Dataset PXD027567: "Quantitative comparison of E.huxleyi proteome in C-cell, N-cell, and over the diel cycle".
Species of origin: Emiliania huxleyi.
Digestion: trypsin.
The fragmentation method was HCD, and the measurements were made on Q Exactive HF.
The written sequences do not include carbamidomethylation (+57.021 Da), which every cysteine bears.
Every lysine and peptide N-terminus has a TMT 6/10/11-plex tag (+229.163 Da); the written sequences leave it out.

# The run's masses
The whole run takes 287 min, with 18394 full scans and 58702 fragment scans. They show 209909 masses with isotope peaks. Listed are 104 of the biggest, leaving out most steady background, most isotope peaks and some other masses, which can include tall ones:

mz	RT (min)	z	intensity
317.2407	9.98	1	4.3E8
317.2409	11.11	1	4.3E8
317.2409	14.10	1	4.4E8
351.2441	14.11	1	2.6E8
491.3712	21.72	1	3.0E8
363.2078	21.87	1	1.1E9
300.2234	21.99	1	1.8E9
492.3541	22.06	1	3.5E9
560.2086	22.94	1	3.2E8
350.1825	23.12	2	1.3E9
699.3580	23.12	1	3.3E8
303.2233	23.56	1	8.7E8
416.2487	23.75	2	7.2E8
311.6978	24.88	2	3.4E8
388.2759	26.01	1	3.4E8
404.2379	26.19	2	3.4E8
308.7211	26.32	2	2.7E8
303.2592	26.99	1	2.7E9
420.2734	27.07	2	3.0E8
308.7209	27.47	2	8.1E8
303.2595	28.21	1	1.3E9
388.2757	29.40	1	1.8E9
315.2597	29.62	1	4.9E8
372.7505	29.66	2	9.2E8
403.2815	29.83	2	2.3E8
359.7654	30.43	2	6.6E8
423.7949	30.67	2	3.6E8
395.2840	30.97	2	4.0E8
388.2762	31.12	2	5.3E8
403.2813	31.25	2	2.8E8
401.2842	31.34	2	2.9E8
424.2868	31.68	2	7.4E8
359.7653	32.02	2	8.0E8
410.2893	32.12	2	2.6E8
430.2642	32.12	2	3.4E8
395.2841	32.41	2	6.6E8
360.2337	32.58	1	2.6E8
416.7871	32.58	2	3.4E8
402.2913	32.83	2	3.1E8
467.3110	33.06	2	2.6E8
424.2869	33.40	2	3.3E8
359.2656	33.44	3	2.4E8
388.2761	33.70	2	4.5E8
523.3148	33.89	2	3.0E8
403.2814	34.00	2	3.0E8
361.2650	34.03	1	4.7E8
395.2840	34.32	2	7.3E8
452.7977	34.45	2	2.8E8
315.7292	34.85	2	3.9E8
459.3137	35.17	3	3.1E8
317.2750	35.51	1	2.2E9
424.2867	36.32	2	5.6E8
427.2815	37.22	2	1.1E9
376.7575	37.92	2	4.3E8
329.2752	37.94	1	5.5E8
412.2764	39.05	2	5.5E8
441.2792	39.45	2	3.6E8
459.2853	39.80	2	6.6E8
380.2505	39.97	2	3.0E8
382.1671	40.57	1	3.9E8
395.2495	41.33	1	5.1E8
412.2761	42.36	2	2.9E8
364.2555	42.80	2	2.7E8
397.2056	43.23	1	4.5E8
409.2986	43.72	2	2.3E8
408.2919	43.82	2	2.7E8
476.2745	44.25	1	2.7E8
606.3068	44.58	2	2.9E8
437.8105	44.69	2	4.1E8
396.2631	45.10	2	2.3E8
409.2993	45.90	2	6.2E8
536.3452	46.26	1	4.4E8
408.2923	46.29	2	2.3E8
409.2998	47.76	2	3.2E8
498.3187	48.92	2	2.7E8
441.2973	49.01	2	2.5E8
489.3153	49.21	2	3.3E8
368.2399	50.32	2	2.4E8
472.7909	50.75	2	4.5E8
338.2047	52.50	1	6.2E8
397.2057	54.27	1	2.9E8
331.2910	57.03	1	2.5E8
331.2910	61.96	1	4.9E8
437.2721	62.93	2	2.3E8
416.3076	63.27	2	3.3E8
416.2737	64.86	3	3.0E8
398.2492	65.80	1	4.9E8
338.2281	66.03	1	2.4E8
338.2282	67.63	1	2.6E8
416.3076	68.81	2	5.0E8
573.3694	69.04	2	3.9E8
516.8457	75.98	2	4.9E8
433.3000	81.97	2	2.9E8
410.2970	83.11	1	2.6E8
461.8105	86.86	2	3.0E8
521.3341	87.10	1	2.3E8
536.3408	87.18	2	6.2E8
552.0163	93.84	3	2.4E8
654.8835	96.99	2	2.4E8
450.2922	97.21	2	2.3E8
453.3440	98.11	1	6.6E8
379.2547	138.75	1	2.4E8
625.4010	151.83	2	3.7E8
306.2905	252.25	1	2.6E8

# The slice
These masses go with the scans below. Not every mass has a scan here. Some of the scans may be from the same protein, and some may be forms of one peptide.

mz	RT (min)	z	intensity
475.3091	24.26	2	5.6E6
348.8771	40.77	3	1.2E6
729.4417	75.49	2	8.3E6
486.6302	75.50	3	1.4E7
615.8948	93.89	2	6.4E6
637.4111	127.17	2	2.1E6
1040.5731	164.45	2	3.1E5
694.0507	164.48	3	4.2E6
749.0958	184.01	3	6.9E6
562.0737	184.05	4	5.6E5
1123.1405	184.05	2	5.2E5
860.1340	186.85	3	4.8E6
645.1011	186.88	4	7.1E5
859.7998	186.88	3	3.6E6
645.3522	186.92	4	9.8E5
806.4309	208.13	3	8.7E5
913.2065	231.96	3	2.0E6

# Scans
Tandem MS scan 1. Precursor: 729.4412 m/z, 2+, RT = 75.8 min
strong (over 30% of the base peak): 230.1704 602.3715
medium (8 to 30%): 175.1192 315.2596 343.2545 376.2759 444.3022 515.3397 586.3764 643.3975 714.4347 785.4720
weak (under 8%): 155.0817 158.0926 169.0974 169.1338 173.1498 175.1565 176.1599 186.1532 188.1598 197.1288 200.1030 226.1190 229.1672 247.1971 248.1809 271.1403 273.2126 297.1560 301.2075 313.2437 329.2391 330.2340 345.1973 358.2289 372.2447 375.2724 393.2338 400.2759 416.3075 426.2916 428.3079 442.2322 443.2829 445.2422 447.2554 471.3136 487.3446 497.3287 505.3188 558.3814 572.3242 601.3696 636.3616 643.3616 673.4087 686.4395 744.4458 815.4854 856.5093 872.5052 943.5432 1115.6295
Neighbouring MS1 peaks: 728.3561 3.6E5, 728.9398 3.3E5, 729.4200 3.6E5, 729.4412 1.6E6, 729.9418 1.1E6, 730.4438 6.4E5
Fragment matches: int(AP) at 169.0974, int(AAG) at 200.1030, whole tag at 230.1704, int(AAGA) at 271.1403, a1 at 315.2596, b1 at 343.2545, y1 at 376.2759, a2 at 416.3075, b2-H2O at 426.2916, b2 at 444.3022, a3 at 487.3446, b3-H2O at 497.3287, y2 at 505.3188, b3 at 515.3397, a4 at 558.3814, b4 at 586.3764, y3 at 602.3715, b5 at 643.3975, y4 at 673.4087, a6 at 686.4395, b6 at 714.4347, y5 at 744.4458, b7 at 785.4720, y6 at 815.4854, b8 at 856.5093, y7 at 872.5052, y8 at 943.5432, y10 at 1115.6295
Candidate: LTAAGAAAPEK (secure, 99%)

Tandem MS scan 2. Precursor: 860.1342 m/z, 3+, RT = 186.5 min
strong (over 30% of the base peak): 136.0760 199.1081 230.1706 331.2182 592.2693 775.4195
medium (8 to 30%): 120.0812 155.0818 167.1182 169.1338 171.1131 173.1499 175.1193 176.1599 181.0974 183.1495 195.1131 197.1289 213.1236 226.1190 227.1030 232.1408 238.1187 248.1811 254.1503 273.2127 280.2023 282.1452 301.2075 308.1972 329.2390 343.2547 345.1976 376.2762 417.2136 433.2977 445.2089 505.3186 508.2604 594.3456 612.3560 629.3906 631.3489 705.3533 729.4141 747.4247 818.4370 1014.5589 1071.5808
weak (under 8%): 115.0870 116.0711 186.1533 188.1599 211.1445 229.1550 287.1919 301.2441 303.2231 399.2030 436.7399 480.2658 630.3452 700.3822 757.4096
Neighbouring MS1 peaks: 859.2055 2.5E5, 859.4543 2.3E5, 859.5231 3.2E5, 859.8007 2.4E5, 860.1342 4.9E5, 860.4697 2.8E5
Fragment matches: imm. Y at 136.0760, y1 at 175.1193, y3++ at 181.0974, whole tag at 230.1706, y2 at 232.1408, int(GPV) at 254.1503, int(PPS) at 282.1452, a1 at 303.2231, int(PPL) at 308.1972, b1 at 331.2182, int(PPSY) at 445.2089, y6 at 592.2693, b4-H2O at 594.3456, b4 at 612.3560, int(PPLPEP) at 631.3489, y7 at 705.3533, a5 at 747.4247, b5-H2O at 757.4096, b5 at 775.4195, y8 at 818.4370, y10 at 1014.5589, y11 at 1071.5808
Candidate: TPPSYPPLPEPTGPVLIGSSEGR via the M+1 peak (secure, 99%)

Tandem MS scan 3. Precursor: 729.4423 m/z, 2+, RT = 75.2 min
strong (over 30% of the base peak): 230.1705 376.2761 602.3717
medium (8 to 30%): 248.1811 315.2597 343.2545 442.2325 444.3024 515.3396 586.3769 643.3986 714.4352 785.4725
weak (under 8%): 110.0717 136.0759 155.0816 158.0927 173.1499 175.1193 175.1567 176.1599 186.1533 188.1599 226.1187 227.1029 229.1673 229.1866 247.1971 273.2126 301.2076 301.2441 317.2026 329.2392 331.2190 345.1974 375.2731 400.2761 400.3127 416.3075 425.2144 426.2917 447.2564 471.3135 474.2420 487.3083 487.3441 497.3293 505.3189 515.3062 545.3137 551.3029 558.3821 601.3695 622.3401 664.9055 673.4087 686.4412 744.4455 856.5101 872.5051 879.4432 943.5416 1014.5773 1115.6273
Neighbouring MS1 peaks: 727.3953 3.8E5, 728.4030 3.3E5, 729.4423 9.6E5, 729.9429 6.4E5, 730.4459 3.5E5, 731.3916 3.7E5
Same precursor as scan 1. Recurring here: scan 1's y1, y2, y3, y4, y5, y7, y8 and y10.
Fragment matches: int(PE) at 227.1029, whole tag at 230.1705, a1 at 315.2597, b1 at 343.2545, y1 at 376.2761, a2 at 416.3075, b2-H2O at 426.2917, b2 at 444.3024, y2-H2O at 487.3083, a3 at 487.3441, b3-H2O at 497.3293, y2 at 505.3189, b3 at 515.3396, a4 at 558.3821, b4 at 586.3769, y3 at 602.3717, b5 at 643.3986, y4 at 673.4087, a6 at 686.4412, b6 at 714.4352, y5 at 744.4455, b7 at 785.4725, b8 at 856.5101, y7 at 872.5051, y8 at 943.5416, y9 at 1014.5773, y10 at 1115.6273
Candidate: LTAAGAAAPEK (secure, 99%)

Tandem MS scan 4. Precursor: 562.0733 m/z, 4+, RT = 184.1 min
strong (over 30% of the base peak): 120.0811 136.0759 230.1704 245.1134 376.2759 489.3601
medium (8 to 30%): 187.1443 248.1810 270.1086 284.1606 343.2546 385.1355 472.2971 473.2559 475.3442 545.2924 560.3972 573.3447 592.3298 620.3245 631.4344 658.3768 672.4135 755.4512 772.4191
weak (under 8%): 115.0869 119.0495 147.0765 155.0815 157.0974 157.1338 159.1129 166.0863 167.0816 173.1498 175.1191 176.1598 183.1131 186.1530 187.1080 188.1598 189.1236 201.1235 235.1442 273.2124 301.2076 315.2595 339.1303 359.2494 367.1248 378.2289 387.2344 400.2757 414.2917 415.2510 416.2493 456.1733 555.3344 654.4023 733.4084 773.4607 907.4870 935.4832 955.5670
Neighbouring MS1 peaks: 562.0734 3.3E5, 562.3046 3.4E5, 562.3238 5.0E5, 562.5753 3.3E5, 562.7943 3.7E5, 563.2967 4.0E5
Fragment matches: whole tag at 230.1704, int(PGD) at 270.1086, int(VSP) at 284.1606, a1 at 315.2595, b1 at 343.2546, y1-NH3 at 359.2494, y1 at 376.2759, int(PGDD) at 385.1355, int(PGDDA) at 456.1733, b2 at 472.2971, y2 at 489.3601, b3-H2O at 555.3344, y3 at 560.3972, b3 at 573.3447, y4 at 631.4344, b4-H2O at 654.4023, b4 at 672.4135, b5-H2O at 755.4512, b5 at 773.4607, b7-H2O at 955.5670
Candidate: IETVTISVSPGDDAAALK (secure, 99%)

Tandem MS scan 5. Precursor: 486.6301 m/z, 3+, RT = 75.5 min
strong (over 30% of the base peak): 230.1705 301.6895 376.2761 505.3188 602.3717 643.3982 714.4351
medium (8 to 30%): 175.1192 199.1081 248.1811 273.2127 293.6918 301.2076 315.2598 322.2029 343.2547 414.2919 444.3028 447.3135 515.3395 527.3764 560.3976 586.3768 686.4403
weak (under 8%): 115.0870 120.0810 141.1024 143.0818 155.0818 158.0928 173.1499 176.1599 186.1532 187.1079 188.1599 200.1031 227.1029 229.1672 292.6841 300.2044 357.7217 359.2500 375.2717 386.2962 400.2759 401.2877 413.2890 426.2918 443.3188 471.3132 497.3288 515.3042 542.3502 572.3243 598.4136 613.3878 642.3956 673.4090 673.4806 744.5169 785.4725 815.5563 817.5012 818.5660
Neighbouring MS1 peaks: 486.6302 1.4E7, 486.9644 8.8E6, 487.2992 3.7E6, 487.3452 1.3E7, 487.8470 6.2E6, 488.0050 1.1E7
The same neutral mass as scan 1, in a different charge state and at about the same time. The peaks in common include that scan's b4, b5, b6, b7, y1, y2, y3 and y4.
Fragment matches: int(AA-CO) at 115.0870, int(AA) at 143.0818, int(PE-CO) at 199.1081, int(AAG) at 200.1031, int(PE) at 227.1029, whole tag at 230.1705, y3-H2O++ at 292.6841, y3++ at 301.6895, a1 at 315.2598, b1 at 343.2547, y1-NH3 at 359.2500, y1 at 376.2761, b2-H2O at 426.2918, b2 at 444.3028, b3-H2O at 497.3288, y2 at 505.3188, b3 at 515.3395, b4 at 586.3768, y3 at 602.3717, b5 at 643.3982, y4 at 673.4090, a6 at 686.4403, b6 at 714.4351, b7 at 785.4725
Candidate: LTAAGAAAPEK (secure, 99%)

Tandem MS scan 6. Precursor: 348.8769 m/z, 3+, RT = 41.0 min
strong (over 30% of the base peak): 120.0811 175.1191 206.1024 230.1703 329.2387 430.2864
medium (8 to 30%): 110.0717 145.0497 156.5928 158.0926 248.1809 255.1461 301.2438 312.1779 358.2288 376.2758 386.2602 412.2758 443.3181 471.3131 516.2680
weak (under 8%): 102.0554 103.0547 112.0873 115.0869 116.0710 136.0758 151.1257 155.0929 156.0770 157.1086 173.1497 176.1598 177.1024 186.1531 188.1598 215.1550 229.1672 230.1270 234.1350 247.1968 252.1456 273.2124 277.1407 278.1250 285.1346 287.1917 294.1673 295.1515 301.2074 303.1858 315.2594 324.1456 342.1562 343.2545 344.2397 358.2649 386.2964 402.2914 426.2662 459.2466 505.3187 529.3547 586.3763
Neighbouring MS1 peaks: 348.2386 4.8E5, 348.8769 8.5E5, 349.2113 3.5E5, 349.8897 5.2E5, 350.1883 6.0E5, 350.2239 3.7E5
Fragment matches: imm. H at 110.0717, imm. R-NH3 at 112.0873, imm. F at 120.0811, y2++ at 156.5928, y1-H2O at 157.1086, y1-NH3 at 158.0926, y1 at 175.1191, y3++ at 230.1270, whole tag at 230.1703, y2-H2O at 294.1673, y2-NH3 at 295.1515, a1 at 301.2438, y2 at 312.1779, b1 at 329.2387, int(GFH) at 342.1562, a2 at 402.2914, b2-H2O at 412.2758, b2 at 430.2864, y3 at 459.2466, y4 at 516.2680, b3 at 529.3547, b4 at 586.3763
Candidate: VTVGFHR (secure, 99%)

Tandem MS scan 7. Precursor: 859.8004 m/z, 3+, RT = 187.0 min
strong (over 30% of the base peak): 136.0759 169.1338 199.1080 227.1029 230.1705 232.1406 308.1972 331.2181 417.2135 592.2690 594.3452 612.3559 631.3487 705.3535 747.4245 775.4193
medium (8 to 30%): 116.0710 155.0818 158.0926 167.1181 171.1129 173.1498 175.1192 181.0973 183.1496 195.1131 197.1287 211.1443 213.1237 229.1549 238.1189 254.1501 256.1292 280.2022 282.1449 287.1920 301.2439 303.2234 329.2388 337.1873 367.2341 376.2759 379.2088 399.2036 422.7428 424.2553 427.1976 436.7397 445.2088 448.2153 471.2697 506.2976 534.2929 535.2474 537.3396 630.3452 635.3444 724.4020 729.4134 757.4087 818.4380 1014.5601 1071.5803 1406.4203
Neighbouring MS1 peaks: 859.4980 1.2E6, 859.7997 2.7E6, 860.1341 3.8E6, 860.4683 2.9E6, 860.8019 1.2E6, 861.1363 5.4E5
Fragment matches: imm. Y at 136.0759, int(GP) at 155.0818, y1-NH3 at 158.0926, int(PP-CO) at 167.1181, int(PV-CO) at 169.1338, int(IG) at 171.1129, y1 at 175.1192, y3++ at 181.0973, int(PL-CO) at 183.1496, int(PP) at 195.1131, int(PV) at 197.1287, int(PT) at 199.1080, int(PL) at 211.1443, int(PE) at 227.1029, whole tag at 230.1705, y2 at 232.1406, int(PTG-H2O) at 238.1189, int(GPV) at 254.1501, int(PTG) at 256.1292, int(PPS) at 282.1449, a1 at 303.2234, int(PPL) at 308.1972, b1 at 331.2181, int(GPVL) at 367.2341, int(PPSY) at 445.2088, y4 at 448.2153, int(PPLPE) at 534.2929, y5 at 535.2474, y6 at 592.2690, b4-H2O at 594.3452, b4 at 612.3559, int(PPLPEP) at 631.3487, y13++ at 635.3444, y7 at 705.3535, a5 at 747.4245, b5-H2O at 757.4087, b5 at 775.4193, y8 at 818.4380, y10 at 1014.5601, y11 at 1071.5803
Candidate: TPPSYPPLPEPTGPVLIGSSEGR (secure, 99%)

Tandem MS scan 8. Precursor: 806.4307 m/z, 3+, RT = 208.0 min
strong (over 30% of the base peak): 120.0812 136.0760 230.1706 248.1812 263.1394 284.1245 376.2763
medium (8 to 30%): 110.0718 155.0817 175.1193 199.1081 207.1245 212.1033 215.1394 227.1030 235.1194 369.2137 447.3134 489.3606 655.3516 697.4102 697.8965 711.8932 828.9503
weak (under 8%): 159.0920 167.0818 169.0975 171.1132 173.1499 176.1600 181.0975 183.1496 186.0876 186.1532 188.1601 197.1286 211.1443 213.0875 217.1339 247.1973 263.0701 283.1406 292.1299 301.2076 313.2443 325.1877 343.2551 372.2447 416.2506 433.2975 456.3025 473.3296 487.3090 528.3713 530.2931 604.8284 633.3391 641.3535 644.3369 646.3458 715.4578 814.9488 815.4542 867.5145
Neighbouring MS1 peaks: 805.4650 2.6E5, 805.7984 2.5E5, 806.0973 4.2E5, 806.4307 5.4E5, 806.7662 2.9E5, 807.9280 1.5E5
Fragment matches: none made
Candidate: no confident match

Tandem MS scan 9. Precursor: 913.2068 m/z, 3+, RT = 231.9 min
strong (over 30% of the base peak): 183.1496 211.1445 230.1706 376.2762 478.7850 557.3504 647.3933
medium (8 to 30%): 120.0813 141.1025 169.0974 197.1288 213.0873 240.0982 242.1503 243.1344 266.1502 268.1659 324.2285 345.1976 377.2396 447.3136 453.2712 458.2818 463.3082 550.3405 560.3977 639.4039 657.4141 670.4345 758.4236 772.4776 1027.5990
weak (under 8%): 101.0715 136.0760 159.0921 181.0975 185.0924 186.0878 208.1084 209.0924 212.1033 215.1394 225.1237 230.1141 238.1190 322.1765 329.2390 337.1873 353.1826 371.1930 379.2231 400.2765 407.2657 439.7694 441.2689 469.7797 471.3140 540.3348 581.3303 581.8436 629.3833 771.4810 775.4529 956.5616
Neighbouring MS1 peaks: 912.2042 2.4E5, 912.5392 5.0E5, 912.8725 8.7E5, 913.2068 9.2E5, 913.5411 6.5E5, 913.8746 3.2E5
Fragment matches: none made
Candidate: unassigned

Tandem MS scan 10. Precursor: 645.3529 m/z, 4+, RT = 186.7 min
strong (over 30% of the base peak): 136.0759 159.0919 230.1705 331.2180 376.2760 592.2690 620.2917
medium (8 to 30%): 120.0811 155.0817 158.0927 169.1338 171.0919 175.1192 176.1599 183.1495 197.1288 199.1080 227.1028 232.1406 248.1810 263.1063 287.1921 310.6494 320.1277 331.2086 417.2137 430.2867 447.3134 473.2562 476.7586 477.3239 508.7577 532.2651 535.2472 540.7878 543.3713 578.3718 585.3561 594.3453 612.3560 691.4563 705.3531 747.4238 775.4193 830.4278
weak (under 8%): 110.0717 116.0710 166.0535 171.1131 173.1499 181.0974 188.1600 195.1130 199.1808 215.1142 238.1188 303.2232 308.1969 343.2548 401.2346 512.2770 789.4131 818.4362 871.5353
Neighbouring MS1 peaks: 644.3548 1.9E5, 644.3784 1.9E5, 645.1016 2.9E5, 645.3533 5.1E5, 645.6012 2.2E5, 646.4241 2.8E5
Fragment matches: imm. Y at 136.0759, y1-NH3 at 158.0927, y1 at 175.1192, y3++ at 181.0974, y2-NH3 at 215.1142, whole tag at 230.1705, y2 at 232.1406, a1 at 303.2232, int(PPL) at 308.1969, b1 at 331.2180, y5 at 535.2472, y6 at 592.2690, b4-H2O at 594.3453, b4 at 612.3560, y7 at 705.3531, a5 at 747.4238, b5 at 775.4193, y8 at 818.4362
Candidate: TPPSYPPLPEPTGPVLIGSSEGR via the M+1 peak (probable, 90%)

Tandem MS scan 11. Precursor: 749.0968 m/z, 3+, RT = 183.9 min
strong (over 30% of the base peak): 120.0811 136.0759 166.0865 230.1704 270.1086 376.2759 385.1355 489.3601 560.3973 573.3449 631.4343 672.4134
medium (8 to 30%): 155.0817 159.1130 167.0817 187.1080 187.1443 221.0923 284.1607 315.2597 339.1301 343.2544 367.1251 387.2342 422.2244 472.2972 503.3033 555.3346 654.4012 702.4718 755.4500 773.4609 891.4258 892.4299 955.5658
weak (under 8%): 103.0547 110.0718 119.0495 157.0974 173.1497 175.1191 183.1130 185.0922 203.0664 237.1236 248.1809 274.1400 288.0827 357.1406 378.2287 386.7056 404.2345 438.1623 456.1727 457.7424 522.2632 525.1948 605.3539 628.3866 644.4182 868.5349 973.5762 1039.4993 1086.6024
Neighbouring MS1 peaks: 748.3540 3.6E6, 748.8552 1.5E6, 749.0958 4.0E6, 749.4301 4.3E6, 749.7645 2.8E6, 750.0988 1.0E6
The same neutral mass as scan 4, in a different charge state and at about the same time. The peaks in common include scan 4's b2, b3, b4, b5, y1, y2, y3 and y4.
Fragment matches: int(PG) at 155.0817, int(SP-CO) at 157.0974, int(SV-CO) at 159.1130, int(SP-H2O) at 167.0817, int(SP) at 185.0922, int(SV) at 187.1080, whole tag at 230.1704, int(PGD) at 270.1086, int(SVS) at 274.1400, int(VSP) at 284.1607, int(GDD) at 288.0827, a1 at 315.2597, b1 at 343.2544, int(SPGD) at 357.1406, y1 at 376.2759, int(PGDD) at 385.1355, int(PGDDA) at 456.1727, b2 at 472.2972, y2 at 489.3601, b3-H2O at 555.3346, y3 at 560.3973, b3 at 573.3449, y4 at 631.4343, a4 at 644.4182, b4-H2O at 654.4012, b4 at 672.4134, y5 at 702.4718, b5-H2O at 755.4500, b5 at 773.4609, b6-H2O at 868.5349, b7-H2O at 955.5658, b7 at 973.5762, y9 at 1086.6024
Candidate: IETVTISVSPGDDAAALK (secure, 99%)

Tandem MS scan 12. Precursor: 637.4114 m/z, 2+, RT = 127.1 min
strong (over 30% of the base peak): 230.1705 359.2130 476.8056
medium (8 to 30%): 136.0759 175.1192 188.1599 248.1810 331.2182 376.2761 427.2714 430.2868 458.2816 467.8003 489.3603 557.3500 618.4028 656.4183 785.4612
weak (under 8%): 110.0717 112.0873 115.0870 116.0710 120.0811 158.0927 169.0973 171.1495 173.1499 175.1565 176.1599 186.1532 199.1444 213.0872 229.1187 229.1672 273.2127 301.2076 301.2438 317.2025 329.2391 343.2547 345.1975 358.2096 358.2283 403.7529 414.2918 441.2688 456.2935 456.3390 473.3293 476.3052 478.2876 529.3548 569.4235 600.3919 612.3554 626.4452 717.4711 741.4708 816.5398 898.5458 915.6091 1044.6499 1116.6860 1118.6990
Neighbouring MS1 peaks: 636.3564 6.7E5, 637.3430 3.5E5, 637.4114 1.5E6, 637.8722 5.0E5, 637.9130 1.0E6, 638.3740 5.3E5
Fragment matches: whole tag at 230.1705, a1 at 331.2182, b1 at 359.2130, y1 at 376.2761, a2 at 430.2868, int(VVEL) at 441.2688, b2 at 458.2816, y2 at 489.3603, a3 at 529.3548, b3 at 557.3500, y3-H2O at 600.3919, y3 at 618.4028, b4 at 656.4183, y4 at 717.4711, b5 at 785.4612, y5 at 816.5398, b6 at 898.5458, y6 at 915.6091
Candidate: EVVVELK (secure, 99%)

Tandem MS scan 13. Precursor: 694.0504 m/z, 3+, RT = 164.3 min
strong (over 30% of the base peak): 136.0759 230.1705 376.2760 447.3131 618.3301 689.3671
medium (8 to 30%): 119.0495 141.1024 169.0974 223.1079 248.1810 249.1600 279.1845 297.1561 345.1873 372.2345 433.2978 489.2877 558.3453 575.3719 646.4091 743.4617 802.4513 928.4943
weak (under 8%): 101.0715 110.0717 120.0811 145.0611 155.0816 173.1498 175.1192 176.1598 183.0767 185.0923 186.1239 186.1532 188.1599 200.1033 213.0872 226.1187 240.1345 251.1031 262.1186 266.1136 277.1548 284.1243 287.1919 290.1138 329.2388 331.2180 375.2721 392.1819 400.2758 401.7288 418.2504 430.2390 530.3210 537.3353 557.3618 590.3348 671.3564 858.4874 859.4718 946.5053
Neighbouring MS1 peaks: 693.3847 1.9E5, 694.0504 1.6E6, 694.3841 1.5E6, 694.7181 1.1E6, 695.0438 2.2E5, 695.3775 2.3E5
Fragment matches: imm. Q at 101.0715, imm. Y at 136.0759, int(PA-CO) at 141.1024, int(GS) at 145.0611, int(PA) at 169.0974, int(DP-CO) at 185.0923, int(AQ) at 200.1033, int(DP) at 213.0872, int(SY-CO) at 223.1079, whole tag at 230.1705, int(YL-CO) at 249.1600, int(SY) at 251.1031, int(YL) at 277.1548, int(DPA) at 284.1243, int(PAQ) at 297.1561, b1 at 331.2180, y5++ at 372.2345, y1 at 376.2760, int(YLD) at 392.1819, b2 at 418.2504, y2 at 447.3131, b3 at 489.2877, y3-H2O at 557.3618, y3-NH3 at 558.3453, y3 at 575.3719, a4 at 590.3348, b4 at 618.3301, y4 at 646.4091, b5-H2O at 671.3564, b5 at 689.3671, y5 at 743.4617, b6 at 802.4513, y6 at 858.4874, b7 at 859.4718, b8-H2O at 928.4943, b8 at 946.5053
Candidate: TSAEALGSYLDPAQAK (secure, 99%)

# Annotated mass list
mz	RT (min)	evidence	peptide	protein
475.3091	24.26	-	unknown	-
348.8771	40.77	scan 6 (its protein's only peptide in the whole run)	VTVGFHR	WW domain-containing protein (R1DA83) (rests on one peptide)
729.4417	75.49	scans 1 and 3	LTAAGAAAPEK	Ubiquitin-like domain-containing protein (A0A7S3TZN7)
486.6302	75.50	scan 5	LTAAGAAAPEK	Ubiquitin-like domain-containing protein (A0A7S3TZN7)
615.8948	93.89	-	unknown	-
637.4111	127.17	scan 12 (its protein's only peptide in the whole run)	EVVVELK	Sm domain-containing protein (R1DN33) (rests on one peptide)
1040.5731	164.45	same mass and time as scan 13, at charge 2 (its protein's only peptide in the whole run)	TSAEALGSYLDPAQAK	Uncharacterized protein (A0A7S3S871) (rests on one peptide)
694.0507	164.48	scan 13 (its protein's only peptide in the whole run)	TSAEALGSYLDPAQAK	Uncharacterized protein (A0A7S3S871) (rests on one peptide)
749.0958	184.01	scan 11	IETVTISVSPGDDAAALK	Ubiquitin-like domain-containing protein (A0A7S3TZN7)
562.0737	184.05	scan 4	IETVTISVSPGDDAAALK	Ubiquitin-like domain-containing protein (A0A7S3TZN7)
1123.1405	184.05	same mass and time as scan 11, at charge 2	IETVTISVSPGDDAAALK	Ubiquitin-like domain-containing protein (A0A7S3TZN7)
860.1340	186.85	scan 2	TPPSYPPLPEPTGPVLIGSSEGR via the M+1 peak	Ubiquitin-like domain-containing protein (A0A7S3TZN7)
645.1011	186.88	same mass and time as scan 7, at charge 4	TPPSYPPLPEPTGPVLIGSSEGR	Ubiquitin-like domain-containing protein (A0A7S3TZN7)
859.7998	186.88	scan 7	TPPSYPPLPEPTGPVLIGSSEGR	Ubiquitin-like domain-containing protein (A0A7S3TZN7)
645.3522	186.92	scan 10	TPPSYPPLPEPTGPVLIGSSEGR via the M+1 peak	Ubiquitin-like domain-containing protein (A0A7S3TZN7)
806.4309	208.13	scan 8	unknown	-
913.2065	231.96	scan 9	unknown	-

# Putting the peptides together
- Scans 1, 2, 3, 4, 5, 7, 10 and 11: 3 peptides of Ubiquitin-like domain-containing protein (EHUX00137_LOCUS47027, A0A7S3TZN7). These scans cover residues 63-103 and 106-116 of its 147 residues.